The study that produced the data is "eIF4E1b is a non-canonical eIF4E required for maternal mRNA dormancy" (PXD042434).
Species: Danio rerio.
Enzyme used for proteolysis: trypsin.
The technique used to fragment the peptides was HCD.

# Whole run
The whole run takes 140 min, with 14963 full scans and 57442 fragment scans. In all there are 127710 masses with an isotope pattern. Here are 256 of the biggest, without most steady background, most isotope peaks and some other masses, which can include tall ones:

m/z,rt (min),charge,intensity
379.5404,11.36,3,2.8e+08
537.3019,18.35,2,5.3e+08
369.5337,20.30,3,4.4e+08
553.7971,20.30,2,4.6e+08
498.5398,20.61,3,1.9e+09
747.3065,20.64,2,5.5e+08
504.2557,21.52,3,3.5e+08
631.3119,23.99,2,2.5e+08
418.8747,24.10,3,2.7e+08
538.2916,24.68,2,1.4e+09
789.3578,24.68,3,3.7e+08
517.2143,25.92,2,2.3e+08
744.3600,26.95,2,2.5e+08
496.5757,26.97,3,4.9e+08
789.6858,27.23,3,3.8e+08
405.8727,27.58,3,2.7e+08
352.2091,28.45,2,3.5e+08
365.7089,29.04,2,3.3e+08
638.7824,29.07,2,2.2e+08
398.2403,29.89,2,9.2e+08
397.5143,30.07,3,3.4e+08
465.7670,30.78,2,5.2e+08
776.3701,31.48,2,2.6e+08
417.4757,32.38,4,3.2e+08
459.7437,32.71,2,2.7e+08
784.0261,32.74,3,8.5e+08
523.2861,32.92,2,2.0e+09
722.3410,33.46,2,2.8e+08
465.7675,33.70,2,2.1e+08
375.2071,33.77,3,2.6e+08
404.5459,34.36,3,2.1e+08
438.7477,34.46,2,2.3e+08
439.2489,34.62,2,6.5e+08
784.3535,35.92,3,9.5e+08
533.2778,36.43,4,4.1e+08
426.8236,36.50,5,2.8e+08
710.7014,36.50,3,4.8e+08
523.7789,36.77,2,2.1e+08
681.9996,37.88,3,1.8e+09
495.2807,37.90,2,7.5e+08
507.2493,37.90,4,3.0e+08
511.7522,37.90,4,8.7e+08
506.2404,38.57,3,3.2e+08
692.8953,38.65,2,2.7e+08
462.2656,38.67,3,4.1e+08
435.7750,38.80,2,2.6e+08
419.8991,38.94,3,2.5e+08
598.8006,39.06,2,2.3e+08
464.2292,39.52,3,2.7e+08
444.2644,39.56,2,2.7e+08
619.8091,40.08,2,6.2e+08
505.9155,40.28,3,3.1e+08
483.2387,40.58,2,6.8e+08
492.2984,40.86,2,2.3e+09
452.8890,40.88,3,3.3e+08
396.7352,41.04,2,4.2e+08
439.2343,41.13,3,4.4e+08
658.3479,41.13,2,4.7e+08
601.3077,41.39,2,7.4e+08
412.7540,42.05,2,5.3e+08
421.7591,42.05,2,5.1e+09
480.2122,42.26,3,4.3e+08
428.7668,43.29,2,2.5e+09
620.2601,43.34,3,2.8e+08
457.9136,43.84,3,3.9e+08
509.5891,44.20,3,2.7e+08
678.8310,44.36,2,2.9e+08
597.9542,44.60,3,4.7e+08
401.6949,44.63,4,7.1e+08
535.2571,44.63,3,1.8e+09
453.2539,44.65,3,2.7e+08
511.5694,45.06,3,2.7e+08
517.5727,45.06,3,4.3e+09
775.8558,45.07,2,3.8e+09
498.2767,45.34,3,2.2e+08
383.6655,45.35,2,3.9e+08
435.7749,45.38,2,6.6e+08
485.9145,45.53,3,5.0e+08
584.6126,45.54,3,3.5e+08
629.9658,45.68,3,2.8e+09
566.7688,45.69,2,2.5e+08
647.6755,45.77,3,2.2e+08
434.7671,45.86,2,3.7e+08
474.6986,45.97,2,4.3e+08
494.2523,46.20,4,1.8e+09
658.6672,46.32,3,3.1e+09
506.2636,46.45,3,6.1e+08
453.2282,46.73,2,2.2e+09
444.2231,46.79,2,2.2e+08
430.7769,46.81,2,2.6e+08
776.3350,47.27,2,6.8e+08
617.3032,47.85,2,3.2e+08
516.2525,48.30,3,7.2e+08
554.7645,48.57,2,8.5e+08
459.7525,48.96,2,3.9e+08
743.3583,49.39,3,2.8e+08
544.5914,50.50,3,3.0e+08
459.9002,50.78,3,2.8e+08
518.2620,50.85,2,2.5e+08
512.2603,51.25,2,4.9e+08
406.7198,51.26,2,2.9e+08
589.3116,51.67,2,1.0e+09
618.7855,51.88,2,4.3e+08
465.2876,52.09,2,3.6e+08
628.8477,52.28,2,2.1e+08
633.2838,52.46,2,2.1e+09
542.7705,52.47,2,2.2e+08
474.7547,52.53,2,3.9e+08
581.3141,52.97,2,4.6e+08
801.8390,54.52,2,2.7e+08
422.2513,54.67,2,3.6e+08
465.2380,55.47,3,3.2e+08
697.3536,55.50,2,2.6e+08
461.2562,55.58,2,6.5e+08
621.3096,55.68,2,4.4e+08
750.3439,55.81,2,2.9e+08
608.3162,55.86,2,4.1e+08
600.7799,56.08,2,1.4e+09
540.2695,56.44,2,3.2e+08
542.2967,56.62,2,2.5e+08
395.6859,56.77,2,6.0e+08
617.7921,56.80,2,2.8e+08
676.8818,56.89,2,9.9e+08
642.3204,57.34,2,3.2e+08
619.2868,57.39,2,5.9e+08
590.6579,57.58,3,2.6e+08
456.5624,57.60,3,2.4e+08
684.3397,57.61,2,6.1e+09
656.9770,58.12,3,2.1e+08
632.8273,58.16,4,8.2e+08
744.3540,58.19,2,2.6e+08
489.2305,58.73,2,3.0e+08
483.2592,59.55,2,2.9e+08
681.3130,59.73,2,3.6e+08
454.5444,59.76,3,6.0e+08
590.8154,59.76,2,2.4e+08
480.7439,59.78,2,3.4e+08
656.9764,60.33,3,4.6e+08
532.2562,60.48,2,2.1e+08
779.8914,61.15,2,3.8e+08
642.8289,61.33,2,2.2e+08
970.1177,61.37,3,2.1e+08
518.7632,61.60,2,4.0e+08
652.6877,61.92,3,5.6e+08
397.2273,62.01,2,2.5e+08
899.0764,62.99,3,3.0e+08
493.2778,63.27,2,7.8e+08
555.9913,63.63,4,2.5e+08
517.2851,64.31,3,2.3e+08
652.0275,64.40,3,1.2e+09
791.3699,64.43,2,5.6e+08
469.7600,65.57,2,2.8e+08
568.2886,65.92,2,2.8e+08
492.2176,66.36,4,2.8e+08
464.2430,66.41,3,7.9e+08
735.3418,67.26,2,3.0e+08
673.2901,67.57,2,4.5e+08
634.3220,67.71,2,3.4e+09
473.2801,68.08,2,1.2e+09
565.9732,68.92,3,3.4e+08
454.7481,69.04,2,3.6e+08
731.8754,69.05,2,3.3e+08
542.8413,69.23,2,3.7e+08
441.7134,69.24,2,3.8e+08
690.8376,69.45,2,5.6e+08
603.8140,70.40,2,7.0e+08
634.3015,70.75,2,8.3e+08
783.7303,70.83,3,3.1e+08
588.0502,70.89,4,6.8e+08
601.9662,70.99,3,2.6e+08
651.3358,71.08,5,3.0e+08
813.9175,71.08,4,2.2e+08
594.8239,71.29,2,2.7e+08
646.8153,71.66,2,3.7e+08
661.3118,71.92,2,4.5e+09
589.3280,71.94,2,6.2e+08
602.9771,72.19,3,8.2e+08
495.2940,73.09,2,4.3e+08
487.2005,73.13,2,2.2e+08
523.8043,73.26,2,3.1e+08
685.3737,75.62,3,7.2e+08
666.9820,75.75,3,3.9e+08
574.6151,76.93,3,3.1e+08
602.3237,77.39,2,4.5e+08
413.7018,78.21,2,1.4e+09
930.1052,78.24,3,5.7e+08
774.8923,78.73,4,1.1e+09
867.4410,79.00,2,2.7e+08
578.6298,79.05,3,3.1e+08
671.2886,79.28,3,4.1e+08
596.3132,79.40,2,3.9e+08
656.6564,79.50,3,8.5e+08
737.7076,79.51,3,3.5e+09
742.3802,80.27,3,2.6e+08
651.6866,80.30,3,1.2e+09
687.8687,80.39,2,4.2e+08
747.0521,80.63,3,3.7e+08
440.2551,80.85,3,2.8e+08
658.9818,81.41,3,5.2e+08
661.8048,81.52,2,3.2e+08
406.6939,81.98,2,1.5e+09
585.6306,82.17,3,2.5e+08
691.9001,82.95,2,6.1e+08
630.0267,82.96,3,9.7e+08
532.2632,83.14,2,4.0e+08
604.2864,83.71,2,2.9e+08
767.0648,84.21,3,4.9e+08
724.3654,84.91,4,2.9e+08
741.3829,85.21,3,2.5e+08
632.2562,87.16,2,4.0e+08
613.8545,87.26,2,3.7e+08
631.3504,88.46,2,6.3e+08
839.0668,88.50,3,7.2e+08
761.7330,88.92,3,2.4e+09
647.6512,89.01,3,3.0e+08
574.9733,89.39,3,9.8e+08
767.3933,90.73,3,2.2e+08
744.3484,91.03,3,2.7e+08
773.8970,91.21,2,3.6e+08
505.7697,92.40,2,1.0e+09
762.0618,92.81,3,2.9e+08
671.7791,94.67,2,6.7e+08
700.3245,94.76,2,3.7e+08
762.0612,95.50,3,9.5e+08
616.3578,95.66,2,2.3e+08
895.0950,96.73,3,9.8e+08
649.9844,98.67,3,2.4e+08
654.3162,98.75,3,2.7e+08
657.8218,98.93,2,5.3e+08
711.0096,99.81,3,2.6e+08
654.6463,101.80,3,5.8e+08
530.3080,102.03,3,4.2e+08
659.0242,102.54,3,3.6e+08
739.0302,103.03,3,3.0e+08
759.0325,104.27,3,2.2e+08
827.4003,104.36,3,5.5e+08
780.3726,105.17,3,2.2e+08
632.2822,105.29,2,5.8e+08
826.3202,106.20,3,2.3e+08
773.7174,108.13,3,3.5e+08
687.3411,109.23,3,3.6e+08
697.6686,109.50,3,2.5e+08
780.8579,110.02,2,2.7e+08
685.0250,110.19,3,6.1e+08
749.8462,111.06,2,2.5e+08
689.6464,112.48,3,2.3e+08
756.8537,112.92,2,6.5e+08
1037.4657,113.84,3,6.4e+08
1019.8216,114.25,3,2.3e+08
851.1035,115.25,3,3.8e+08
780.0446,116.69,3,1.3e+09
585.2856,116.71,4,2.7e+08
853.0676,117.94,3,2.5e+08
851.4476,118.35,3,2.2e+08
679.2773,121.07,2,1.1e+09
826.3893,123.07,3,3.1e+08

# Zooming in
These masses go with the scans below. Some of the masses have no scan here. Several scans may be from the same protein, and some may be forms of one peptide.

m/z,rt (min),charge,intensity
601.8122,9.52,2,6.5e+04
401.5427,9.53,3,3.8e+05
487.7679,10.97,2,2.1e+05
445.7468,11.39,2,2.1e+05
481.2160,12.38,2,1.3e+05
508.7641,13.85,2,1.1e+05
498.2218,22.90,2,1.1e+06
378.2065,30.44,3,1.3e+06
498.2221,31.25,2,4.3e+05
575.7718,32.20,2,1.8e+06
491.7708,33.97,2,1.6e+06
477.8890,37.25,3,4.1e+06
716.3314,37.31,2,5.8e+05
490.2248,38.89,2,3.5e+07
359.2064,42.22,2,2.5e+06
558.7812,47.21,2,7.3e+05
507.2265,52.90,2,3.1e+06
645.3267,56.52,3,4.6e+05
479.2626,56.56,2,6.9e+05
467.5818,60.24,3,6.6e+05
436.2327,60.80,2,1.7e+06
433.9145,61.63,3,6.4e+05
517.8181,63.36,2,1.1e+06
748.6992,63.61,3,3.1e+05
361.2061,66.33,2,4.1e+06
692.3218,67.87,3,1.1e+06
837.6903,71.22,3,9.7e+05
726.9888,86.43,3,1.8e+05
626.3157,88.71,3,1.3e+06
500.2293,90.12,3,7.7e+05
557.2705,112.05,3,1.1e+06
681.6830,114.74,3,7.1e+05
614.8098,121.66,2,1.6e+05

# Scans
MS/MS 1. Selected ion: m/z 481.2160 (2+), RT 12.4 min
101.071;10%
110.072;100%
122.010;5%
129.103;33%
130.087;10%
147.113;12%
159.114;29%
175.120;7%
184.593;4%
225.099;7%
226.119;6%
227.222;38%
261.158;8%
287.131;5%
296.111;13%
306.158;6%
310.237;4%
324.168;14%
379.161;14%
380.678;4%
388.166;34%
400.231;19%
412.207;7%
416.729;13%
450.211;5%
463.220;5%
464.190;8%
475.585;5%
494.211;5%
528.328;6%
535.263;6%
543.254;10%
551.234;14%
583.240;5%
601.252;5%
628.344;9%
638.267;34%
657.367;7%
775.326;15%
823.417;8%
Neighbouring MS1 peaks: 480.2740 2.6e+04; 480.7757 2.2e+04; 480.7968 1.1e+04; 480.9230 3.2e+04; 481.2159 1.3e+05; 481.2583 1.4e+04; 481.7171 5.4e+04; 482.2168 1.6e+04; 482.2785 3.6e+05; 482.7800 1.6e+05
Best hit: SVHSGPTC[+45.9877]K
Match probability: 90%
Could also be: none close
Protein: Large subunit GTPase 1 homolog (lsg1, Q6NY89)
Assignments: 110.072 is Imm-H | 388.166 is y7(2+) | 638.267 is y6 | 129.103 is y1-H2O | 159.114 is a2 | 775.326 is y7 | 324.168 is b3 | 551.234 is y5 | 379.161 is y7-H2O(2+) | 296.111 is y2 | 147.113 is y1 | 130.087 is y1-NH3 | 225.099 is HS internal | 306.158 is b3-H2O | 494.211 is y4 | 450.211 is b5-H2O

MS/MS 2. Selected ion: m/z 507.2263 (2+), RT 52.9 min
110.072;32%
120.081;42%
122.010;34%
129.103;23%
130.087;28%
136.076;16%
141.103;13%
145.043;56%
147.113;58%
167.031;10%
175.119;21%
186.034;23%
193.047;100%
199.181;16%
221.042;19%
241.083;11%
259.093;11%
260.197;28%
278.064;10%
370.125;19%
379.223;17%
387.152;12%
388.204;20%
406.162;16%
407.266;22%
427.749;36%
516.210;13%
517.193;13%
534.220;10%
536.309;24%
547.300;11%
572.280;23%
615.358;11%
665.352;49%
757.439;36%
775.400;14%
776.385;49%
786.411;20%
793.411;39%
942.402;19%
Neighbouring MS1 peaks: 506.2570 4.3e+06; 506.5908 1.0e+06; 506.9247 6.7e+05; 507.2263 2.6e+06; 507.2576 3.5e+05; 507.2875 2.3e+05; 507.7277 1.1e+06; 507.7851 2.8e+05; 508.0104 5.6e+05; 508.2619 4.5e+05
Best hit: AC[+45.9877]QEEFIK
Match probability: 90%
Could also be: none close
Protein: Fructose-bisphosphate aldolase (aldoaa, Q803Q7)
Assignments: 193.047 is a2 | 147.113 is y1 | 776.385 is y6-NH3 | 665.352 is y5 | 120.081 is Imm-F | 793.411 is y6 | 130.087 is y1-NH3 | 260.197 is y2 | 536.309 is y4 | 129.103 is y1-H2O | 407.266 is y3 | 388.204 is y6-H2O(2+) | 942.402 is y7 | 221.042 is b2 | 406.162 is EEF internal | 775.400 is y6-H2O | 387.152 is QEE internal | 241.083 is EE-H2O internal | 259.093 is EE internal | 278.064 is C[+45.9877]Q internal | 534.220 is QEEF internal

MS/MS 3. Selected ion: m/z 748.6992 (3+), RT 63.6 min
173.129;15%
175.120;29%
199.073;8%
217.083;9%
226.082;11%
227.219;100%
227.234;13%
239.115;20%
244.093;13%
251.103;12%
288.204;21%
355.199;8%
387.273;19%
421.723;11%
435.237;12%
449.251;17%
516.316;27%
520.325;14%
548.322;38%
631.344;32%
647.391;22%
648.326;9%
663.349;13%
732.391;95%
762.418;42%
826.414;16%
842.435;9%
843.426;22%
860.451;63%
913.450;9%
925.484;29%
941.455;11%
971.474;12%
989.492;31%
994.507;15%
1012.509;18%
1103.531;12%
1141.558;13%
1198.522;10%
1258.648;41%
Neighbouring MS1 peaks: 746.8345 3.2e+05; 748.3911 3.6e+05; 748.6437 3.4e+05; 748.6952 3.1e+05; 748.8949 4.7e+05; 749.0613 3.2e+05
Best hit: VPTHIVDYSENEQTDEVLR
Match probability: 99%
Could also be: none close
Protein: Mitochondrial Rho GTPase 2 (rhot2, Q32LU1)
Assignments: 732.391 is y6 | 860.451 is y7 | 762.418 is b7 | 548.322 is b5 | 631.344 is y5 | 989.492 is y8 | 175.120 is y1 | 925.484 is b8 | 516.316 is y4 | 843.426 is y7-NH3 | 647.391 is b6 | 288.204 is y2 | 239.115 is TH internal | 387.273 is y3 | 1012.509 is b9 | 449.251 is PTHI internal | 994.507 is b9-H2O | 520.325 is a5 | 1141.558 is b10 | 244.093 is EN internal | 663.349 is PTHIVD internal | 1103.531 is y9 | 435.237 is b4 | 251.103 is YS internal | 226.082 is EN-H2O internal | 421.723 is y7-H2O(2+) | 217.083 is SE internal | 842.435 is y7-H2O | 199.073 is SE-H2O internal

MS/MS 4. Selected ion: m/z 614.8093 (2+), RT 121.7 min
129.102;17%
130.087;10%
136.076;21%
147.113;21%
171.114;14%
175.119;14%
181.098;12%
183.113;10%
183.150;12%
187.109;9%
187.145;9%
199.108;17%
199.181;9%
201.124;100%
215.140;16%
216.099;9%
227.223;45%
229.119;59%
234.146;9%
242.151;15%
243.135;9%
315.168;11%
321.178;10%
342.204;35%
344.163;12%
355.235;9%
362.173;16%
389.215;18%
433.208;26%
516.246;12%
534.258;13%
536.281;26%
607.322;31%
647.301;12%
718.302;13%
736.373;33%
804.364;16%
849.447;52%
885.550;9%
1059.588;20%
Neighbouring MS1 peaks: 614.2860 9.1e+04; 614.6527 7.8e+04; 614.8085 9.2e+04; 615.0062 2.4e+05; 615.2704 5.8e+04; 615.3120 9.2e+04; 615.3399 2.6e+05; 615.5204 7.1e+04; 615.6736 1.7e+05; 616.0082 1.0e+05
Best hit: unassigned
Seems to contain ions of: DIILQSNPLLEAFGNAK/3 at m/z 615.01, with 147.113 is y1 | 229.119 is b2 | 342.204 is b3 | 389.215 is y4 | 536.281 is y5 | 607.322 is y6 | 849.447 is y8 | 1059.588 is y10

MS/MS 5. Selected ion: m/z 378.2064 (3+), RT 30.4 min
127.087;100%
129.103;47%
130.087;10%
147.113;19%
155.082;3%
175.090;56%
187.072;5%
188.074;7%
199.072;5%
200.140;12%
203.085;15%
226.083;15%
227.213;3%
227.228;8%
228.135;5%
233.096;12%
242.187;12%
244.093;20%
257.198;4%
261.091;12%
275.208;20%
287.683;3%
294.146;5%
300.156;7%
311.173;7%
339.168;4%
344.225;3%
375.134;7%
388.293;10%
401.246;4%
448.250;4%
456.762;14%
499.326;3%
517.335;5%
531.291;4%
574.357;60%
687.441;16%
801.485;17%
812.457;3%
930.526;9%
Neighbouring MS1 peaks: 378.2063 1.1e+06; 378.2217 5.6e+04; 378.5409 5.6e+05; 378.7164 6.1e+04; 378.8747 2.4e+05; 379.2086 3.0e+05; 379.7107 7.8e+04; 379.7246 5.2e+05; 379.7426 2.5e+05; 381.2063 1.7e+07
Best hit: AMENIGEIKK
Match probability: 99%
Could also be: none close
Protein: Probable ATP-dependent RNA helicase DDX46 (ddx46, Q4TVV3)
Assignments: 574.357 is y5 | 175.090 is a2 | 129.103 is y1-H2O | 275.208 is y2 | 244.093 is EN internal | 147.113 is y1 | 801.485 is y7 | 687.441 is y6 | 226.083 is EN-H2O internal | 203.085 is b2 | 456.762 is y8-H2O(2+) | 233.096 is ME-CO internal | 200.140 is NI-CO internal | 242.187 is IK internal | 261.091 is ME internal | 130.087 is y1-NH3 | 388.293 is y3 | 930.526 is y8 | 300.156 is IGE internal | 375.134 is MEN internal | 517.335 is y4 | 187.072 is GE internal | 228.135 is NI internal | 531.291 is y9(2+) | 257.198 is y2-H2O | 401.246 is y7(2+) | 499.326 is y4-H2O | 344.225 is y6(2+) | 287.683 is y5(2+)

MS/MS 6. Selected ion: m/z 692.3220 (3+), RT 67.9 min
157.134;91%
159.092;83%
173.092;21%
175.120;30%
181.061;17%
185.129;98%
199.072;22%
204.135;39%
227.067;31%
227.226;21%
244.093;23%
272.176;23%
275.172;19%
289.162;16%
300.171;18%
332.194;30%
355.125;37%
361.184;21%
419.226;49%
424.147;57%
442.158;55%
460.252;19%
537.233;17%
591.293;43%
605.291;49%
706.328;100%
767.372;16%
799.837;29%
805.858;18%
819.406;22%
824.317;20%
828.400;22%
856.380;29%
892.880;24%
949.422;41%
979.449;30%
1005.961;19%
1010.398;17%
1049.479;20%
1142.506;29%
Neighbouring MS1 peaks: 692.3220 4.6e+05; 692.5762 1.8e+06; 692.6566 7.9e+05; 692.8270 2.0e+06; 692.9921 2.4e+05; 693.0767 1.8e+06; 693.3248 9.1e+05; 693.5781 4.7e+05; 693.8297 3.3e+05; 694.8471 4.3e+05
Best hit: TALGAHDTPDYNLDMVGER
Match probability: 99%
Could also be: none close
Protein: Inner nuclear membrane protein Man1 (lemd3, Q5TZH9)
Assignments: 591.293 is y5 | 175.120 is y1 | 979.449 is b10 | 1142.506 is b11 | 799.837 is b15-NH3(2+) | 819.406 is y7 | 361.184 is y3 | 173.092 is b2 | 460.252 is y4 | 767.372 is b8

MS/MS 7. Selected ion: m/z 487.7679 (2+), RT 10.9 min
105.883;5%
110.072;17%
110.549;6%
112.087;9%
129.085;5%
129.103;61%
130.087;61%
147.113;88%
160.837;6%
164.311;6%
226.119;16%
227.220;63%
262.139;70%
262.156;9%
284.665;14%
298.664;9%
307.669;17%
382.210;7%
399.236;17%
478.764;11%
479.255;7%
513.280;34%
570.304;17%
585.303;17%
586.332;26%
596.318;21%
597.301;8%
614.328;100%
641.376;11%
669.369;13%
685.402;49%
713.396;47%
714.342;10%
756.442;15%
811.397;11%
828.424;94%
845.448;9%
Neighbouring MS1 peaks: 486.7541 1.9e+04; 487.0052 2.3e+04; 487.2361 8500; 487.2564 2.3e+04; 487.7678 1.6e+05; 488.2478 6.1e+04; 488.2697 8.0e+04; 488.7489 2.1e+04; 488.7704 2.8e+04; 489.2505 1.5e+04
Best hit: RIENTVDK
Match probability: 85%
Could also be: another sequence or form (confidence 15%)
Protein: Large subunit GTPase 1 homolog (lsg1, Q6NY89)
Assignments: 614.328 is b5 | 828.424 is b7 | 147.113 is y1 | 262.139 is y2 | 129.103 is y1-H2O | 130.087 is y1-NH3 | 685.402 is a6 | 713.396 is b6 | 513.280 is b4 | 586.332 is a5 | 596.318 is b5-H2O | 307.669 is b5(2+) | 399.236 is b3 | 478.764 is prec-H2O(2+) | 811.397 is b7-NH3 | 298.664 is b5-H2O(2+) | 112.087 is Imm-R-NH3 | 597.301 is b5-NH3 | 479.255 is prec-NH3(2+) | 382.210 is b3-NH3

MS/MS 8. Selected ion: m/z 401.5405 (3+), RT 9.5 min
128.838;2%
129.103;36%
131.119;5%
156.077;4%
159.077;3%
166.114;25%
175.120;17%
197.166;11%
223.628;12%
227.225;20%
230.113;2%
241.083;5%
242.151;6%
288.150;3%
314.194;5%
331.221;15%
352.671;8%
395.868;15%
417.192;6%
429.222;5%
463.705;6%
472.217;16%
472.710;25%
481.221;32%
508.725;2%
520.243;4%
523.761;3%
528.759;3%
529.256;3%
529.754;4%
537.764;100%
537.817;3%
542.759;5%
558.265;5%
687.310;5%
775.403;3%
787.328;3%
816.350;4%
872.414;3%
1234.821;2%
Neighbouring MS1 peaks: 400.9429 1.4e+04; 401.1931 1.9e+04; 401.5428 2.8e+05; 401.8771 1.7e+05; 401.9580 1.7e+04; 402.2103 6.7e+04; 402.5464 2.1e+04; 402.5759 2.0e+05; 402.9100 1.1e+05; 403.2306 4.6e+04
Best hit: KLQEEEDRR
Match probability: 90%
Could also be: none close
Protein: Ubiquitin carboxyl-terminal hydrolase (mindy2, F1RBY0)
Assignments: 537.764 is y8(2+) | 481.221 is y7(2+) | 166.114 is y2(2+) | 472.710 is y7-NH3(2+) | 175.120 is y1 | 472.217 is y7-H2O(2+) | 331.221 is y2 | 395.868 is prec-NH3(3+) | 223.628 is y3(2+) | 352.671 is y5(2+) | 242.151 is LQ internal | 417.192 is y6(2+) | 687.310 is y5-NH3 | 314.194 is y2-NH3 | 429.222 is y3-NH3 | 558.265 is y4-NH3 | 816.350 is y6-NH3 | 529.754 is y8-NH3(2+)+i | 529.256 is y8-NH3(2+) | 288.150 is y4(2+) | 528.759 is y8-H2O(2+)

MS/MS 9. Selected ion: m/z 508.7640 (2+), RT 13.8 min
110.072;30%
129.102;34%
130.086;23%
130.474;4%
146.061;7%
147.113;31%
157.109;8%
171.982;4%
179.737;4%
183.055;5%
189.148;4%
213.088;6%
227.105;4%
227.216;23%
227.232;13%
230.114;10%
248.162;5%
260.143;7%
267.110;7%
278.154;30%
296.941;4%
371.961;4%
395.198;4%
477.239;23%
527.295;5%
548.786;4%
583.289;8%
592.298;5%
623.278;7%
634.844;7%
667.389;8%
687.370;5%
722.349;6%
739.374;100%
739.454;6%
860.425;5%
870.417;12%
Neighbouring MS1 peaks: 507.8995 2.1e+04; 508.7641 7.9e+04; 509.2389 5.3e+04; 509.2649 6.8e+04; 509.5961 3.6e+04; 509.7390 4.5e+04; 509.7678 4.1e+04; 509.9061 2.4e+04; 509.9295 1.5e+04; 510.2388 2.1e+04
Best hit: RPVSSPDMK
Match probability: 85%
Could also be: another sequence or form (confidence 15%)
Protein: Host cell factor 1 (hcfc1b, A0A8M9PQY4)
Assignments: 739.374 is b7 | 129.102 is y1-H2O | 147.113 is y1 | 278.154 is y2 | 130.086 is y1-NH3 | 870.417 is b8 | 260.143 is y2-H2O | 722.349 is b7-NH3 | 213.088 is PD internal | 860.425 is y8 | 527.295 is b5

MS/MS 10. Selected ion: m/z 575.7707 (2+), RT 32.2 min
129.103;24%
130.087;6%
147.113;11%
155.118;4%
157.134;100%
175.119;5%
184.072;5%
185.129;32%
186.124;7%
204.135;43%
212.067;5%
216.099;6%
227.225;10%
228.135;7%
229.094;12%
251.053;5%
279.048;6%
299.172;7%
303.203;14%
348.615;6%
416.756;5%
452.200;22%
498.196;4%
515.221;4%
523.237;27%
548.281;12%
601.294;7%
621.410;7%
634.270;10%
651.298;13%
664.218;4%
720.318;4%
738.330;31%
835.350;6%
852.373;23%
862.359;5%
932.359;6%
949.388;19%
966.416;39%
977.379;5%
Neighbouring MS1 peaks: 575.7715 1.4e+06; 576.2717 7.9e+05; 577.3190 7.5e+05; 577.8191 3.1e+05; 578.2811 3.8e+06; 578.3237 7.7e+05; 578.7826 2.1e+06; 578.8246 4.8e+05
Best hit: ALNNSQAC[+45.9877]VGK
Match probability: 90%
Could also be: none close
Protein: Fructose-bisphosphate aldolase (aldoaa, Q803Q7)
Assignments: 157.134 is a2 | 204.135 is y2 | 966.416 is y9 | 185.129 is b2 | 738.330 is y7 | 523.237 is y5 | 129.103 is y1-H2O | 852.373 is y8 | 452.200 is y4 | 949.388 is y9-NH3 | 303.203 is y3 | 651.298 is y6 | 229.094 is NN internal | 147.113 is y1 | 634.270 is y6-NH3 | 186.124 is y2-H2O | 299.172 is b3 | 228.135 is LN internal | 216.099 is SQ internal | 835.350 is y8-NH3 | 130.087 is y1-NH3 | 720.318 is y7-H2O

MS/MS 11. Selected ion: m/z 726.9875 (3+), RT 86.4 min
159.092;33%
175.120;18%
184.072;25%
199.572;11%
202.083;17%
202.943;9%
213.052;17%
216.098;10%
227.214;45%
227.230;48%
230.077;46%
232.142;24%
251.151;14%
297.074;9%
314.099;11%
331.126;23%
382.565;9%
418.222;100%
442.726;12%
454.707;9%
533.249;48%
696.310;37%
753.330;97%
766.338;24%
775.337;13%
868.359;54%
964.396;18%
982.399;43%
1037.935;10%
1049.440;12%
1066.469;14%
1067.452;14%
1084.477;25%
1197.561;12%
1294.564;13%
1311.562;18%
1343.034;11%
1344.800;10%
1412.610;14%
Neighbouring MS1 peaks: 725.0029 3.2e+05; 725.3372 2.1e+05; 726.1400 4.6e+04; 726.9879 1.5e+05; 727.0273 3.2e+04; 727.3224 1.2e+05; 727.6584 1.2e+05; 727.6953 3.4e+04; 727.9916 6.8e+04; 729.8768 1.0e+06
Best hit: NDTWLHTSELNDGYDWGR
Match probability: 99%
Could also be: none close
Protein: Large subunit GTPase 1 homolog (lsg1, Q6NY89)
Assignments: 418.222 is y3 | 753.330 is y6 | 868.359 is y7 | 533.249 is y4 | 230.077 is b2 | 982.399 is y8 | 696.310 is y5 | 159.092 is Imm-W | 1084.477 is b9 | 232.142 is y2 | 766.338 is y13-H2O(2+) | 331.126 is b3 | 175.120 is y1 | 1311.562 is y11 | 964.396 is y8-H2O | 213.052 is b2-NH3 | 202.083 is a2 | 1412.610 is y12 | 1066.469 is b9-H2O | 251.151 is LH internal | 1067.452 is b9-NH3 | 1294.564 is b11-NH3 | 775.337 is y13(2+) | 1197.561 is b10 | 314.099 is b3-NH3

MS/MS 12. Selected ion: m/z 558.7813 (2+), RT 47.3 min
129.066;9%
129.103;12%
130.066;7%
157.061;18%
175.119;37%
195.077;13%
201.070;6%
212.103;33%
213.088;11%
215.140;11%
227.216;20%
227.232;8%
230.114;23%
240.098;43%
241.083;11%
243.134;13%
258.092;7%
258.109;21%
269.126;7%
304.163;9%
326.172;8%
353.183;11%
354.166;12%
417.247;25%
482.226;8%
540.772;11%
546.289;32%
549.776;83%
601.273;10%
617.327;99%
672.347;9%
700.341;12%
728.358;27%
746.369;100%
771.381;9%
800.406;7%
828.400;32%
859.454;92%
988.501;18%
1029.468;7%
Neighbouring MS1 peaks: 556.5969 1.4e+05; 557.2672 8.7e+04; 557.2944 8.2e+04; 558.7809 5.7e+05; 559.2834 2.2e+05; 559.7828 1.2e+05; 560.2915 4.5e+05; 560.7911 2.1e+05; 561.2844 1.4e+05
Best hit: QEIEAELER
Match probability: 99%
Could also be: none close
Protein: Golgin subfamily A member 5 (golga5, Q7SXE4)
Assignments: 746.369 is y6 | 617.327 is y5 | 859.454 is y7 | 549.776 is prec-H2O(2+) | 240.098 is b2-H2O | 175.119 is y1 | 546.289 is y4 | 728.358 is y6-H2O | 417.247 is y3 | 230.114 is a2 | 258.109 is b2 | 988.501 is y8 | 243.134 is EI internal | 354.166 is b3-NH3 | 241.083 is b2-NH3 | 215.140 is EI-CO internal | 353.183 is b3-H2O | 304.163 is y2 | 482.226 is b4-H2O

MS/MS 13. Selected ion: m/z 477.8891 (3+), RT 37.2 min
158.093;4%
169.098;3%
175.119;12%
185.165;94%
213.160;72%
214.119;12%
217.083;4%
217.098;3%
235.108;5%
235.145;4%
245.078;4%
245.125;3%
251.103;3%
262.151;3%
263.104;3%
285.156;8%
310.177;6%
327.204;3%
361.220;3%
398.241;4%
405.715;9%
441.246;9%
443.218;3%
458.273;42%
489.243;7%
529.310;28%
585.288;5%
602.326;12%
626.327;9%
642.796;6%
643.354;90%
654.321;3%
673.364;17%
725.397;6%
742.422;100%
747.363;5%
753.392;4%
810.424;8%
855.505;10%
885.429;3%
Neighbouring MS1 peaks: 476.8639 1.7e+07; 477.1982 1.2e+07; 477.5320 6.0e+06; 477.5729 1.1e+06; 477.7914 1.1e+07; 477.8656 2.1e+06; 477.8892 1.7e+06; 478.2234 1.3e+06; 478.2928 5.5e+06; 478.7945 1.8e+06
Best hit: FDETEHALANER
Match probability: 90%
Could also be: none close
Protein: Probable ATP-dependent RNA helicase DDX46 (ddx46, Q4TVV3)
Assignments: 673.364 is y6 | 175.119 is y1 | 602.326 is y5 | 405.715 is y7(2+) | 810.424 is y7 | 489.243 is y4 | 642.796 is y11(2+) | 235.108 is a2 | 158.093 is y1-NH3 | 263.104 is b2 | 245.125 is y4(2+)
Probable second peptide in the scan: VLVNAPVSR/2 at m/z 477.79, with 213.160 is b2 | 262.151 is y2 | 361.220 is y3 | 458.273 is y4 | 529.310 is y5 | 643.354 is y6 | 742.422 is y7 | 855.505 is y8

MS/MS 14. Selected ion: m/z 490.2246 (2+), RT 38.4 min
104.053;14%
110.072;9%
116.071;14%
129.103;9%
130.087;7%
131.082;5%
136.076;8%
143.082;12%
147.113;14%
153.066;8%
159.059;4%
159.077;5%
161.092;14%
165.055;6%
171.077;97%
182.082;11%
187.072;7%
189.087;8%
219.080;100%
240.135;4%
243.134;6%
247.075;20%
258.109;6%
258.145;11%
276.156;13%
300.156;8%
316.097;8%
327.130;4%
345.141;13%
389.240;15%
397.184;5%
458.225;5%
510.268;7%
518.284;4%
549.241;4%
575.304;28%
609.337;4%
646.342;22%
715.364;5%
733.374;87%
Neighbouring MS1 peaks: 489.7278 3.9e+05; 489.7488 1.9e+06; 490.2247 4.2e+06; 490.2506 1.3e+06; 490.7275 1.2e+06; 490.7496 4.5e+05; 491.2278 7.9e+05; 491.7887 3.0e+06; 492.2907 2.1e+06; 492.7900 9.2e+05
Best hit: DMSAGELEK
Match probability: 99%
Could also be: none close
Protein: Myosin-11a (myh11a, Q4U0S2)
Assignments: 219.080 is a2 | 733.374 is y7 | 575.304 is y5 | 646.342 is y6 | 247.075 is b2 | 389.240 is y3 | 147.113 is y1 | 104.053 is Imm-M | 345.141 is SAGE internal | 276.156 is y2 | 258.145 is y2-H2O | 129.103 is y1-H2O | 316.097 is b3-H2O | 300.156 is GEL internal | 187.072 is GE internal | 130.087 is y1-NH3 | 243.134 is EL internal | 258.109 is AGE internal | 131.082 is SA-CO internal | 159.077 is SA internal | 715.364 is y7-H2O | 518.284 is y4

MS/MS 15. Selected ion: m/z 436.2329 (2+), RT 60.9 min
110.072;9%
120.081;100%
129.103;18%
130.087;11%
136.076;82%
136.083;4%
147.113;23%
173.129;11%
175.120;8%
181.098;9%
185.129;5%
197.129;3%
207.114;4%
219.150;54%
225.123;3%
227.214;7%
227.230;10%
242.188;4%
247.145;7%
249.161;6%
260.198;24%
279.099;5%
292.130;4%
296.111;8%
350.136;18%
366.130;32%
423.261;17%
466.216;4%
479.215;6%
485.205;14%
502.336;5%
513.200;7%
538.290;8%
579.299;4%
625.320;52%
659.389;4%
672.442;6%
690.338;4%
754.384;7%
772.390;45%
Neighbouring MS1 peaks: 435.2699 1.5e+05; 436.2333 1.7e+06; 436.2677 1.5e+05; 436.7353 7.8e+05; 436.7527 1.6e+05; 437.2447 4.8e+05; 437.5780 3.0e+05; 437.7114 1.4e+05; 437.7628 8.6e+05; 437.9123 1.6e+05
Best hit: VFSDYLK
Match probability: 99%
Could also be: none close
Protein: Fructose-bisphosphate aldolase (aldoaa, Q803Q7)
Assignments: 120.081 is Imm-F | 136.076 is Imm-Y | 219.150 is a2 | 625.320 is y5 | 772.390 is y6 | 366.130 is SDY internal | 260.198 is y2 | 147.113 is y1 | 350.136 is FSD internal | 129.103 is y1-H2O | 423.261 is y3 | 130.087 is y1-NH3 | 538.290 is y4 | 513.200 is FSDY internal | 754.384 is y6-H2O | 247.145 is b2 | 479.215 is SDYL internal | 279.099 is DY internal | 242.188 is y2-H2O

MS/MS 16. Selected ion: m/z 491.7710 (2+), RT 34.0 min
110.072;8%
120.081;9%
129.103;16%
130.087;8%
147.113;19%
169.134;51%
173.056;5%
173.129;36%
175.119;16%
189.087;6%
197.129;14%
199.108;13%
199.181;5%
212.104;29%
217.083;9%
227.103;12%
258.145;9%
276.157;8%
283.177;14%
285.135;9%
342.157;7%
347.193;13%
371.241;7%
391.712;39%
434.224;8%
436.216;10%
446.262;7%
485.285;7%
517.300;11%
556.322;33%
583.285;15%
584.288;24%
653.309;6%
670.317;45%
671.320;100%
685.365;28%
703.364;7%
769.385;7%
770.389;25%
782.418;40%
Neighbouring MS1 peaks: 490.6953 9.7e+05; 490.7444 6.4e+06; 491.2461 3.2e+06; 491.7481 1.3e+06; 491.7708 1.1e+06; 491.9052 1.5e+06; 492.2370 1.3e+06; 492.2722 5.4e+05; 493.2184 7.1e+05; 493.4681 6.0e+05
Best hit: SLPEANPVR
Match probability: 98%
Could also be: none close
Protein: Ubiquinol-cytochrome-c reductase complex assembly factor 3 (uqcc3, B3DFP2)
Assignments: 782.418 is y7 | 391.712 is y7(2+) | 173.129 is a2 | 556.322 is y5 | 685.365 is y6 | 175.119 is y1 | 371.241 is y3 | 485.285 is y4
Probable second peptide in the scan: GGPVSFSSSR/2 at m/z 490.74, with 212.104 is b3 | 436.216 is y4 | 583.285 is y5 | 670.317 is y6 | 769.385 is y7

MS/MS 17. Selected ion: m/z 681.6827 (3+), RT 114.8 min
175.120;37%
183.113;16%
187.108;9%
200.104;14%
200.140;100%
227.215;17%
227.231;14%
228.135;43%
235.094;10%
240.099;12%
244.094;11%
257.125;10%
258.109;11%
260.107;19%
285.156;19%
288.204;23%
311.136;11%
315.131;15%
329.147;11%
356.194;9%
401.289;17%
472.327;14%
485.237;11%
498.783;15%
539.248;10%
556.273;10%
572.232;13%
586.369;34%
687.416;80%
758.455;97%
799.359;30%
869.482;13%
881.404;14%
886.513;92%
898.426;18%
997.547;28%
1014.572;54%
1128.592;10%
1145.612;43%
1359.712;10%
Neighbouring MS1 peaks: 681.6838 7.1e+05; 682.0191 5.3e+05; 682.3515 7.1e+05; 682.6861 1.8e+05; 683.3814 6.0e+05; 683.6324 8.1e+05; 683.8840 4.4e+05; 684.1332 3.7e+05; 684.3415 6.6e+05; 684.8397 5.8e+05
Best hit: NLGAEAQDVMQQATNAILR
Match probability: 99%
Could also be: none close
Protein: Probable ATP-dependent RNA helicase DDX46 (ddx46, Q4TVV3)
Assignments: 200.140 is a2 | 758.455 is y7 | 886.513 is y8 | 687.416 is y6 | 1014.572 is y9 | 1145.612 is y10 | 228.135 is b2 | 175.120 is y1 | 586.369 is y5 | 799.359 is b8 | 997.547 is y9-NH3 | 288.204 is y2 | 260.107 is MQ internal | 285.156 is b3 | 898.426 is b9 | 401.289 is y3 | 315.131 is AQD internal | 498.783 is y9-H2O(2+) | 881.404 is b9-NH3 | 472.327 is y4 | 200.104 is AQ internal | 869.482 is y8-NH3 | 240.099 is GAE-H2O internal | 244.094 is QD internal | 258.109 is GAE internal | 329.147 is EAQ internal | 485.237 is b5 | 311.136 is EAQ-H2O internal | 556.273 is b6 | 1128.592 is y10-NH3 | 539.248 is b6-NH3 | 257.125 is QQ internal | 1359.712 is y12 | 356.194 is b4

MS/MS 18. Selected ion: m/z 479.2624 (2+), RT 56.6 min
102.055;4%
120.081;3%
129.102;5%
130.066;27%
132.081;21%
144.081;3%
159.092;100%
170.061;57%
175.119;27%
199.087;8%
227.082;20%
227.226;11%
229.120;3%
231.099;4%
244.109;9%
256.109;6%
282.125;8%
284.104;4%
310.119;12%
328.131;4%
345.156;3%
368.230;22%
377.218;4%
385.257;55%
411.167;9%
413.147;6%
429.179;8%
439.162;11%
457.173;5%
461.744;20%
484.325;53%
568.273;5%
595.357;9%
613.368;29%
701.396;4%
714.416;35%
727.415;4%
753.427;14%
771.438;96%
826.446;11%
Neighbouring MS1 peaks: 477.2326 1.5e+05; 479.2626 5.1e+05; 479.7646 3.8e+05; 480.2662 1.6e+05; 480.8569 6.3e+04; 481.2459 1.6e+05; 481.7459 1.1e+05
Best hit: WGTEVPIR
Match probability: 99%
Could also be: none close
Protein: DNA polymerase delta subunit 2 (pold2, Q90X40)
Assignments: 159.092 is Imm-W | 771.438 is y7 | 385.257 is y3 | 484.325 is y4 | 714.416 is y6 | 613.368 is y5 | 175.119 is y1 | 368.230 is y3-NH3 | 753.427 is y7-H2O | 244.109 is b2 | 595.357 is y5-H2O | 377.218 is y7-H2O(2+) | 102.055 is Imm-E | 231.099 is TE internal | 345.156 is b3 | 229.120 is EV internal

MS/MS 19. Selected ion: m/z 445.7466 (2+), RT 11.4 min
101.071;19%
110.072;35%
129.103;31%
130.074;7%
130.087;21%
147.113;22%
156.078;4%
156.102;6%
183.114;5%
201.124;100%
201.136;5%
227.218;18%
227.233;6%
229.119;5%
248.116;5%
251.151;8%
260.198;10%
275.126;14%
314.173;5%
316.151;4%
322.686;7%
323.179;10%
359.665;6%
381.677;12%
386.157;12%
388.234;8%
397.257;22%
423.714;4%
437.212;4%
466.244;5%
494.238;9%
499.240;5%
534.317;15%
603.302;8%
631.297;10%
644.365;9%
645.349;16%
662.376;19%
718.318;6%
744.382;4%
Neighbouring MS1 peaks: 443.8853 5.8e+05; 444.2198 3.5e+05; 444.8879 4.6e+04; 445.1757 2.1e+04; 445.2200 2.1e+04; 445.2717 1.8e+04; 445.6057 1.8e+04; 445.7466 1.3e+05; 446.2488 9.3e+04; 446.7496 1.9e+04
Best hit: DIQHHLK
Match probability: 99%
Could also be: none close
Protein: SH3-domain GRB2-like 1a isoform X1 (sh3gl1a, A0AC58G891)
Assignments: 201.124 is a2 | 110.072 is Imm-H | 129.103 is y1-H2O | 147.113 is y1 | 397.257 is y3 | 130.087 is y1-NH3 | 101.071 is Imm-Q | 662.376 is y5 | 645.349 is y5-NH3 | 534.317 is y4 | 275.126 is HH internal | 260.198 is y2 | 631.297 is b5 | 323.179 is y5-NH3(2+) | 494.238 is b4 | 603.302 is a5 | 251.151 is HL internal | 388.234 is y6(2+) | 466.244 is a4 | 229.119 is b2 | 744.382 is b6 | 316.151 is b5(2+)

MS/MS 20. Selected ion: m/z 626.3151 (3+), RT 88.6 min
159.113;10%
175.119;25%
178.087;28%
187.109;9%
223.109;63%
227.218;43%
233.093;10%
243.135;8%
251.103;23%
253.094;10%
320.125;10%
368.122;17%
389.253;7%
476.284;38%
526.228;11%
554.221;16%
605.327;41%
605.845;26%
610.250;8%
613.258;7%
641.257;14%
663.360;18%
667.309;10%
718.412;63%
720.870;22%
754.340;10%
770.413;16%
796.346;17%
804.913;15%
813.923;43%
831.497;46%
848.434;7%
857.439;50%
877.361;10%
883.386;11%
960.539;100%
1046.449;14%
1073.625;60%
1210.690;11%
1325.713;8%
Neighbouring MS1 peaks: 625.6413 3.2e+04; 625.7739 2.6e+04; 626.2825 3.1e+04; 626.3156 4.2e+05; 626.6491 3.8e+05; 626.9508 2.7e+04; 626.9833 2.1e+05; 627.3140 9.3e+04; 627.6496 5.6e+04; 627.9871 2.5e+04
Best hit: YSSVDDHLEILESTLR
Match probability: 99%
Could also be: none close
Protein: DNA polymerase delta subunit 2 (pold2, Q90X40)
Assignments: 960.539 is y8 | 223.109 is a2 | 718.412 is y6 | 1073.625 is y9 | 857.439 is y15(2+) | 831.497 is y7 | 813.923 is y14(2+) | 605.327 is y5 | 476.284 is y4 | 605.845 is y10(2+) | 175.119 is y1 | 251.103 is b2 | 720.870 is y12(2+) | 663.360 is y11(2+) | 368.122 is DDH internal | 770.413 is y13(2+) | 804.913 is y14-H2O(2+) | 1046.449 is b9 | 1210.690 is y10 | 233.093 is b2-H2O | 320.125 is b3-H2O | 253.094 is DH internal | 159.113 is SV-CO internal | 187.109 is SV internal | 1325.713 is y11 | 243.135 is LE internal | 848.434 is y15-H2O(2+) | 389.253 is y3

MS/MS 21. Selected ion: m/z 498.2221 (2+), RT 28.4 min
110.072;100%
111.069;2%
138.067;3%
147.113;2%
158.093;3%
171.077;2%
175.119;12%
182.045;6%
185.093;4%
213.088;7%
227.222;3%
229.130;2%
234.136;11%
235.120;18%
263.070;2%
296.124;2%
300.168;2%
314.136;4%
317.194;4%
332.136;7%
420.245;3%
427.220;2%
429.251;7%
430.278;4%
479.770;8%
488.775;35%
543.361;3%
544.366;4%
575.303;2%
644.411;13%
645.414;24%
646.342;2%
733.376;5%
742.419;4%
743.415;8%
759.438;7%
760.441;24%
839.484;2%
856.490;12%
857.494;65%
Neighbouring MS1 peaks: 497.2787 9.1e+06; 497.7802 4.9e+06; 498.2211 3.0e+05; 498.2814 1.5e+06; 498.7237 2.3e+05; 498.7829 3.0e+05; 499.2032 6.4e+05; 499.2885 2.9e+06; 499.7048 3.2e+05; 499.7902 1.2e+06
Compared with scan 14, the neutral mass is about 16.00 Da heavier. The peaks in common include scan 14's y1, y5, y6 and y7. Shifted by that mass: that scan's b2 to 263.070.
Best hit: DM(ox)SAGELEK
Match probability: 90%
Could also be: none close
Protein: Myosin-11a (myh11a, Q4U0S2)
Assignments: 733.376 is y7 | 575.303 is y5 | 646.342 is y6 | 147.113 is y1 | 263.070 is b2

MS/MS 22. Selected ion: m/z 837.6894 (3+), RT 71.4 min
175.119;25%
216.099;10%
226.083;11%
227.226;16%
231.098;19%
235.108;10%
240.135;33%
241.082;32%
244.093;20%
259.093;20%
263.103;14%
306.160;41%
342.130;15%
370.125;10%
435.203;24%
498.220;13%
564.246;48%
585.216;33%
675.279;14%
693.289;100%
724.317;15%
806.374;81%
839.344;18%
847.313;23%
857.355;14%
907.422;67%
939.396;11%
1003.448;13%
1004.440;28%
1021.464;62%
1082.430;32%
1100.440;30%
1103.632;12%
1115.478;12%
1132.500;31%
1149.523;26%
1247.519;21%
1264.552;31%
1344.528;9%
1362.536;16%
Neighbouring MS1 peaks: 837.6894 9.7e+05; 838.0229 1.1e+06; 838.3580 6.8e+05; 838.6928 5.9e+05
Best hit: EEEKPEDQDFDQNTLEEEMR
Match probability: 99%
Could also be: none close
Protein: Probable ATP-dependent RNA helicase DDX46 (ddx46, Q4TVV3)
Assignments: 693.289 is y5 | 806.374 is y6 | 907.422 is y7 | 1021.464 is y8 | 564.246 is y4 | 306.160 is y2 | 585.216 is PEDQD internal | 241.082 is b2-H2O | 1082.430 is b9-H2O | 1132.500 is y9-NH3 | 1264.552 is y10 | 1100.440 is b9 | 1004.440 is y8-NH3 | 1149.523 is y9 | 175.119 is y1 | 435.203 is y3 | 1247.519 is b10 | 244.093 is DQ internal | 259.093 is b2 | 231.098 is a2 | 839.344 is b7-H2O | 1362.536 is b11 | 342.130 is PED internal | 724.317 is b6-H2O | 675.279 is y5-H2O | 263.103 is DF internal | 857.355 is b7 | 1003.448 is y8-H2O | 498.220 is b4-H2O | 216.099 is NT internal | 235.108 is DF-CO internal | 370.125 is b3-H2O | 1344.528 is b11-H2O

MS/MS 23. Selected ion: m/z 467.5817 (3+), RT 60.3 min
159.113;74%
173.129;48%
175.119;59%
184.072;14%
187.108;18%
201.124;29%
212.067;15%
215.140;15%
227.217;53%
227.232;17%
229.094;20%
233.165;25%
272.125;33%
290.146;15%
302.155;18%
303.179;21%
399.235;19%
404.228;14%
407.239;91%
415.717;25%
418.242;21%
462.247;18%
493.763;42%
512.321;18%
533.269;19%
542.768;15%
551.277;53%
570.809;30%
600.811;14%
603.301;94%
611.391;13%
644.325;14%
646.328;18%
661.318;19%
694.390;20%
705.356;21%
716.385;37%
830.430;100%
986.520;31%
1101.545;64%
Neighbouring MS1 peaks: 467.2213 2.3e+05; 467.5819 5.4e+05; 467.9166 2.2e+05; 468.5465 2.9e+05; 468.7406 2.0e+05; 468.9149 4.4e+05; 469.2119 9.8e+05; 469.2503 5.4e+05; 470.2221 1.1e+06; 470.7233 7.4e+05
Best hit: no peptide assigned

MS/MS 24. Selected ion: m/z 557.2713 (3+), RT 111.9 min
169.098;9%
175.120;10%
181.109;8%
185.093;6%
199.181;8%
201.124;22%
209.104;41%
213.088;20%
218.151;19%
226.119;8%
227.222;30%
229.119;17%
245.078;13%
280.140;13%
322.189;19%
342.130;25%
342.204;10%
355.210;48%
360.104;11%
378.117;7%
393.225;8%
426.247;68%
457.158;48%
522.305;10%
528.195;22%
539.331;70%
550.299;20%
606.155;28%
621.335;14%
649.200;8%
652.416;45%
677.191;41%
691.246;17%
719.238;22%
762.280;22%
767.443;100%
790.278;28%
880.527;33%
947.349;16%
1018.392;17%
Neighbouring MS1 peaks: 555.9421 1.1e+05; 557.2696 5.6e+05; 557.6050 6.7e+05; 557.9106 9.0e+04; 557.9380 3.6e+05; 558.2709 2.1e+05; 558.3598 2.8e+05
Best hit: APDEDC[+45.9877]LLDLLAHAK
Match probability: 90%
Could also be: none close
Protein: Peptidyl-tRNA hydrolase 2, mitochondrial isoform X1 (ptrh2, A0AC58GKN0)
Assignments: 767.443 is y7 | 539.331 is y5 | 426.247 is y4 | 457.158 is PDED internal | 355.210 is y3 | 652.416 is y6 | 209.104 is AH internal | 677.191 is b6 | 880.527 is y8 | 790.278 is b7 | 606.155 is PDEDC[+45.9877] internal | 342.130 is PDE internal | 762.280 is a7 | 719.238 is PDEDC[+45.9877]L internal | 528.195 is b5 | 201.124 is y2-NH3 | 213.088 is PD internal | 322.189 is LAH internal | 218.151 is y2 | 229.119 is LD internal | 1018.392 is b9 | 280.140 is AHA internal | 245.078 is DE internal | 360.104 is DED internal | 342.204 is LLD internal | 522.305 is y5-NH3 | 169.098 is b2 | 181.109 is AH-CO internal | 393.225 is LAHA internal | 649.200 is a6 | 378.117 is DC[+45.9877]L internal | 185.093 is PD-CO internal

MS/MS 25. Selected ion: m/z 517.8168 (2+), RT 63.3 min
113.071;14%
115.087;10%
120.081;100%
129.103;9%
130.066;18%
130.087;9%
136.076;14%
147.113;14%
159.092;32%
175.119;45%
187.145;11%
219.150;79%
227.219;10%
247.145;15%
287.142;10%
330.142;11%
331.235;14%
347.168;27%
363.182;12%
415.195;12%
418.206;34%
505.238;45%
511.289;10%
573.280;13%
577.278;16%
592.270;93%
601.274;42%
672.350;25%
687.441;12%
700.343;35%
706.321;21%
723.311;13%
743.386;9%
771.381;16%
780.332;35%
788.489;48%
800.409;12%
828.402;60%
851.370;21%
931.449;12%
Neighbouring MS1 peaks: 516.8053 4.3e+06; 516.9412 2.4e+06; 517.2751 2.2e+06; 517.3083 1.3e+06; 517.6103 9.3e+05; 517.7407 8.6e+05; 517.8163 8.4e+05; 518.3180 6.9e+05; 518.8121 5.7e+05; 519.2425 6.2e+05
Best hit: FVTGSVIAIK
Match probability: 90%
Could also be: none close
Protein: DNA polymerase delta subunit 2 (pold2, Q90X40)
Assignments: 120.081 is Imm-F | 219.150 is a2 | 788.489 is y8 | 247.145 is b2 | 331.235 is y3 | 147.113 is y1 | 687.441 is y7 | 129.103 is y1-H2O | 130.087 is y1-NH3

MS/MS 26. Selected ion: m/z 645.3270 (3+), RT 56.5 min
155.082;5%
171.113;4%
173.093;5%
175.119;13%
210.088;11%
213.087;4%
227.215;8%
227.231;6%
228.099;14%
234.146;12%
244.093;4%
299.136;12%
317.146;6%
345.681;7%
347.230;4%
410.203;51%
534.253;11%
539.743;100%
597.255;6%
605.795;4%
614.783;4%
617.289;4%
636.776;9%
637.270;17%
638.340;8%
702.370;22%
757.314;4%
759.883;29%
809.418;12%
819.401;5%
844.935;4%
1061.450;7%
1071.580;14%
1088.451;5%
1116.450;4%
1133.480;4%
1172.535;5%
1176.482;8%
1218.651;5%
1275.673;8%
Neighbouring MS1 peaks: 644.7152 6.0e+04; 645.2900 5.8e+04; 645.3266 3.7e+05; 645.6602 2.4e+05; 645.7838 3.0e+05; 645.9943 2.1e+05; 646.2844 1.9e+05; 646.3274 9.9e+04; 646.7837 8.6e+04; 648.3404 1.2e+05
Best hit: GSTAVDGAGFGVDRPAELSK
Match probability: 90%
Could also be: none close
Protein: SURP and G-patch domain-containing protein 1 isoform X1 (sugp1, A0A8M1RIH6)
Assignments: 759.883 is y15(2+) | 702.370 is y14(2+) | 228.099 is b3-H2O | 1071.580 is y10 | 299.136 is b4-H2O | 809.418 is y16(2+) | 234.146 is y2 | 1275.673 is y12 | 638.340 is y12(2+) | 317.146 is b4 | 1218.651 is y11 | 347.230 is y3 | 844.935 is y17(2+) | 244.093 is DGA internal

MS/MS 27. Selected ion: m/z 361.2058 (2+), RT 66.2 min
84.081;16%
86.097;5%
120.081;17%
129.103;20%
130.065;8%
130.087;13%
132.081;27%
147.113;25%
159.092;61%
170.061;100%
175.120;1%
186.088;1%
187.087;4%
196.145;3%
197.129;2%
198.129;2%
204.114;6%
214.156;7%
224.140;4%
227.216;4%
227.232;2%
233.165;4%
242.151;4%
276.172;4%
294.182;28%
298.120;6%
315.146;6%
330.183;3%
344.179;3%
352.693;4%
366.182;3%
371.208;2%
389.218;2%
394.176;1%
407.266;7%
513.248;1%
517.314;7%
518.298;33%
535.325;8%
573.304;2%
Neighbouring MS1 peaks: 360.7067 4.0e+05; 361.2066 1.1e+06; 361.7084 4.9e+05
Best hit: no peptide assigned

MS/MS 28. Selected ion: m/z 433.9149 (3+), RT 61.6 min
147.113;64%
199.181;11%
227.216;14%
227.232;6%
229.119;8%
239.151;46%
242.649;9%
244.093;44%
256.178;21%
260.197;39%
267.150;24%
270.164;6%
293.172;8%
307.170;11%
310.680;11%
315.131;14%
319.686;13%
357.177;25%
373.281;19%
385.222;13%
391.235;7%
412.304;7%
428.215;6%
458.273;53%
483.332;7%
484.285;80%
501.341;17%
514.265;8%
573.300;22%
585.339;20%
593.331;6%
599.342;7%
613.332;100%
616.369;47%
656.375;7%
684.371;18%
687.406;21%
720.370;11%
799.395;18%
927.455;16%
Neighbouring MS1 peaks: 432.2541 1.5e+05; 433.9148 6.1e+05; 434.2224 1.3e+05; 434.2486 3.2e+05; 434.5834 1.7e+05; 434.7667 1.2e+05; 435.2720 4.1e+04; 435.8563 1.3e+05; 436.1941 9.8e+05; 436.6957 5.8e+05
Best hit: VRLDEADQLLK
Match probability: 99%
Could also be: none close
Protein: Golgin subfamily A member 5 (golga5, Q7SXE4)
Assignments: 613.332 is b5 | 484.285 is b4 | 147.113 is y1 | 616.369 is y5 | 239.151 is b2-NH3 | 244.093 is DQ internal | 260.197 is y2 | 357.177 is DQL internal | 687.406 is y6 | 256.178 is b2 | 585.339 is a5 | 373.281 is y3 | 684.371 is b6 | 799.395 is b7 | 501.341 is y4 | 927.455 is b8 | 315.131 is ADQ internal | 385.222 is RLD internal | 307.170 is b5(2+) | 242.649 is b4(2+) | 229.119 is LD internal | 514.265 is y9-NH3(2+) | 483.332 is y4-H2O | 656.375 is a6 | 599.342 is y5-NH3 | 428.215 is ADQL internal

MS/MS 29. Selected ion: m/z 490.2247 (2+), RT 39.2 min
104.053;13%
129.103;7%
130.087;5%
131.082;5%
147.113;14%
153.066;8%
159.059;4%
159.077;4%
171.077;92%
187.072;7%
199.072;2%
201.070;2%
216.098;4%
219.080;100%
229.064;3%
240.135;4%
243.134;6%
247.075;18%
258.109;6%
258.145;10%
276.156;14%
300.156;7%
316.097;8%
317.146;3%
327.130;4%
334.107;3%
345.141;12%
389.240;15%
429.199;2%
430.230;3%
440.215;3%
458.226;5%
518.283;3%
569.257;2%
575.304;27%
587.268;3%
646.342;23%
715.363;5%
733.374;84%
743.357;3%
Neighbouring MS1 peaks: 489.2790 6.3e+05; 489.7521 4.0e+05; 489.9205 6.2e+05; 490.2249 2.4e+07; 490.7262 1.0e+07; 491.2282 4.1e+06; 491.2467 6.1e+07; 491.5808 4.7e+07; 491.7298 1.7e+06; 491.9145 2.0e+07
The same precursor as scan 14. Shared peaks include scan 14's b2, y1, y2, y3, y4, y5, y6 and y7.
Best hit: DMSAGELEK
Match probability: 99%
Could also be: none close
Protein: Myosin-11a (myh11a, Q4U0S2)
Assignments: 219.080 is a2 | 733.374 is y7 | 575.304 is y5 | 646.342 is y6 | 247.075 is b2 | 389.240 is y3 | 276.156 is y2 | 147.113 is y1 | 104.053 is Imm-M | 345.141 is SAGE internal | 258.145 is y2-H2O | 316.097 is b3-H2O | 129.103 is y1-H2O | 300.156 is GEL internal | 187.072 is GE internal | 258.109 is AGE internal | 243.134 is EL internal | 130.087 is y1-NH3 | 131.082 is SA-CO internal | 715.363 is y7-H2O | 159.077 is SA internal | 216.098 is SAG internal | 518.283 is y4 | 229.064 is b2-H2O | 334.107 is b3 | 429.199 is GELE internal

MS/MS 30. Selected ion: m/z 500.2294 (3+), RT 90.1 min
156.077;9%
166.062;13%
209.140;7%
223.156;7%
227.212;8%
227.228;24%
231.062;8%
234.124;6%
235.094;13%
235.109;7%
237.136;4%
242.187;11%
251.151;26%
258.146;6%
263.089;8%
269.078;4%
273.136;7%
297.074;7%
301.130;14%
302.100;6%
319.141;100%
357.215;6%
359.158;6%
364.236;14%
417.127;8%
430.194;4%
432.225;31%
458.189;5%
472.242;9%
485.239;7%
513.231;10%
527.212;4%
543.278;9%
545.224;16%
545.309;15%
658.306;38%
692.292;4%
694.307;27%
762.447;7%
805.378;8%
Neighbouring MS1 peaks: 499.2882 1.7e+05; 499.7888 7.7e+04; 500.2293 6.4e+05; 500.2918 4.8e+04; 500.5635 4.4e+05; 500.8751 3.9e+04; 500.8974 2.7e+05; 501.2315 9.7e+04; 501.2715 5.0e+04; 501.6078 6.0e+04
Best hit: not identified

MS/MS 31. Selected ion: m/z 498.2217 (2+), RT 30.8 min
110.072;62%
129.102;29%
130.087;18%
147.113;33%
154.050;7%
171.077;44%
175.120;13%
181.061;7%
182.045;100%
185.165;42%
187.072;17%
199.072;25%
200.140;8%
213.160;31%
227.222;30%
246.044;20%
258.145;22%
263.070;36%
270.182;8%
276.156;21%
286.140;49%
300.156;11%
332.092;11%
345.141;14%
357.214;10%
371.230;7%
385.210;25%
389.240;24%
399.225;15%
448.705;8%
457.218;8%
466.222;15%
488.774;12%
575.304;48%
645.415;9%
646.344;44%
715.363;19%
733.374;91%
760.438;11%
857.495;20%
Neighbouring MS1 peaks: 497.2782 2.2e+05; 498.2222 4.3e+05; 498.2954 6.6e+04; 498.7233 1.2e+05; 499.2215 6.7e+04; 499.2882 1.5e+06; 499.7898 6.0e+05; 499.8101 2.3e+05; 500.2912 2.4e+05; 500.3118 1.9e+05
Same precursor as scan 21, but 2 min later. Shared peaks include that scan's b2, y1, y5, y6 and y7.
Best hit: DM(ox)SAGELEK
Match probability: 99%
Could also be: none close
Protein: Myosin-11a (myh11a, Q4U0S2)
Assignments: 733.374 is y7 | 575.304 is y5 | 646.344 is y6 | 263.070 is b2 | 147.113 is y1 | 129.102 is y1-H2O | 199.072 is b2-CH4SO | 389.240 is y3 | 258.145 is y2-H2O | 276.156 is y2 | 715.363 is y7-H2O | 130.087 is y1-NH3 | 466.222 is prec-CH4SO(2+) | 345.141 is SAGE internal | 332.092 is b3-H2O | 300.156 is GEL internal | 371.230 is y3-H2O

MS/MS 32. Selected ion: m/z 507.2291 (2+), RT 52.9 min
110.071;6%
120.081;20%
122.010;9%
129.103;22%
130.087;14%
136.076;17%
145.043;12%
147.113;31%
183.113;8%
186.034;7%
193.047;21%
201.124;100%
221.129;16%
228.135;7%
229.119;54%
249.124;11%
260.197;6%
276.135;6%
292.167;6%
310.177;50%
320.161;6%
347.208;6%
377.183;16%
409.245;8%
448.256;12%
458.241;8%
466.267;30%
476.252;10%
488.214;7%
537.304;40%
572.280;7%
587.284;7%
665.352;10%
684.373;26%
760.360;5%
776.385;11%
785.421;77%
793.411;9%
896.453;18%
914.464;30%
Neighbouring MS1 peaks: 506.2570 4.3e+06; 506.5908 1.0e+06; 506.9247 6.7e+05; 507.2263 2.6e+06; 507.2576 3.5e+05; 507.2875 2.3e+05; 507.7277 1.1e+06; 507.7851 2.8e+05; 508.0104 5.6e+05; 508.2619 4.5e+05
Same precursor as scan 2 and at about the same time. Shared peaks include that scan's y1, y2, y5 and y6.
Best hit: AC[+45.9877]QEEFIK
Match probability: 90%
Could also be: none close
Protein: Fructose-bisphosphate aldolase (aldoaa, Q803Q7)
Assignments: 147.113 is y1 | 129.103 is y1-H2O | 193.047 is a2 | 120.081 is Imm-F | 130.087 is y1-NH3 | 776.385 is y6-NH3 | 665.352 is y5 | 793.411 is y6 | 260.197 is y2
Probable second peptide in the scan: VETFAGVYK/2 at m/z 507.27, with 229.119 is b2 | 310.177 is y2 | 409.245 is y3 | 466.267 is y4 | 537.304 is y5 | 684.373 is y6 | 785.421 is y7 | 914.464 is y8

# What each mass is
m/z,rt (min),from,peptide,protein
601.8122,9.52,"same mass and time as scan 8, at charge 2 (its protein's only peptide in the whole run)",KLQEEEDRR,mindy2 (rests on one peptide)
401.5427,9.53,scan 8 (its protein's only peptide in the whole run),KLQEEEDRR,mindy2 (rests on one peptide)
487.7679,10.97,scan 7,RIENTVDK,lsg1
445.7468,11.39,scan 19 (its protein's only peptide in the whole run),DIQHHLK,sh3gl1a (rests on one peptide)
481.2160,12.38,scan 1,SVHSGPTC[+45.9877]K,lsg1
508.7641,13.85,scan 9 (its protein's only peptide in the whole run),RPVSSPDMK,hcfc1b (rests on one peptide)
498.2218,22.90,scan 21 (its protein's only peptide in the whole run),DM(ox)SAGELEK,myh11a (rests on one peptide)
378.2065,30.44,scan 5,AMENIGEIKK,ddx46
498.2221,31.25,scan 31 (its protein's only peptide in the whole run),DM(ox)SAGELEK,myh11a (rests on one peptide)
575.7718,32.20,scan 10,ALNNSQAC[+45.9877]VGK,aldoaa
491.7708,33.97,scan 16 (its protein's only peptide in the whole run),SLPEANPVR,uqcc3 (rests on one peptide)
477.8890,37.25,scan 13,FDETEHALANER,ddx46
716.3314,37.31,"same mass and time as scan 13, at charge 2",FDETEHALANER,ddx46
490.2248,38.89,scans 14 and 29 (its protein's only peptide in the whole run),DMSAGELEK,myh11a (rests on one peptide)
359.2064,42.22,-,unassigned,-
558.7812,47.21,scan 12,QEIEAELER,golga5
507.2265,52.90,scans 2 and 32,AC[+45.9877]QEEFIK,aldoaa
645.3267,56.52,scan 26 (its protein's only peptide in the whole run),GSTAVDGAGFGVDRPAELSK,sugp1 (rests on one peptide)
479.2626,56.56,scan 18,WGTEVPIR,pold2
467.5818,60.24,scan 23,unassigned,-
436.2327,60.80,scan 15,VFSDYLK,aldoaa
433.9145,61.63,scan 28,VRLDEADQLLK,golga5
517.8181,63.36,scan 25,FVTGSVIAIK,pold2
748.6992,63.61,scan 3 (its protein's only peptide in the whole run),VPTHIVDYSENEQTDEVLR,rhot2 (rests on one peptide)
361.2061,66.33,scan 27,unassigned,-
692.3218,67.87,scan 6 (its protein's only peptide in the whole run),TALGAHDTPDYNLDMVGER,lemd3 (rests on one peptide)
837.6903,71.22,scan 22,EEEKPEDQDFDQNTLEEEMR,ddx46
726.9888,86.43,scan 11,NDTWLHTSELNDGYDWGR,lsg1
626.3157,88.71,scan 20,YSSVDDHLEILESTLR,pold2
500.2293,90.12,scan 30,unassigned,-
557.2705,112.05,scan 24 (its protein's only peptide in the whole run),APDEDC[+45.9877]LLDLLAHAK,ptrh2 (rests on one peptide)
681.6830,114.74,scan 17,NLGAEAQDVMQQATNAILR,ddx46
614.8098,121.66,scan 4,unassigned,-

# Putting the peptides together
- Scans 1, 7 and 11: 3 peptides of Large subunit GTPase 1 homolog (lsg1, Q6NY89). These scans cover residues 31-48, 357-365 and 569-576 of its 640 residues.
- Scans 2, 10, 15 and 32: 3 peptides of Fructose-bisphosphate aldolase (aldoaa, Q803Q7). These scans cover residues 93-99, 323-330 and 332-342 of its 364 residues.
- Scans 5, 13, 17 and 22: 4 peptides of Probable ATP-dependent RNA helicase DDX46 (ddx46, Q4TVV3). These scans cover residues 110-129, 146-155, 748-759 and 851-869 of its 1018 residues.
- Scans 12 and 28: 2 peptides of Golgin subfamily A member 5 (golga5, Q7SXE4). These scans cover residues 337-347 and 559-567 of its 760 residues.
- Scans 18, 20 and 25: 3 peptides of DNA polymerase delta subunit 2 (pold2, Q90X40). These scans cover residues 71-78, 151-160 and 353-368 of its 467 residues.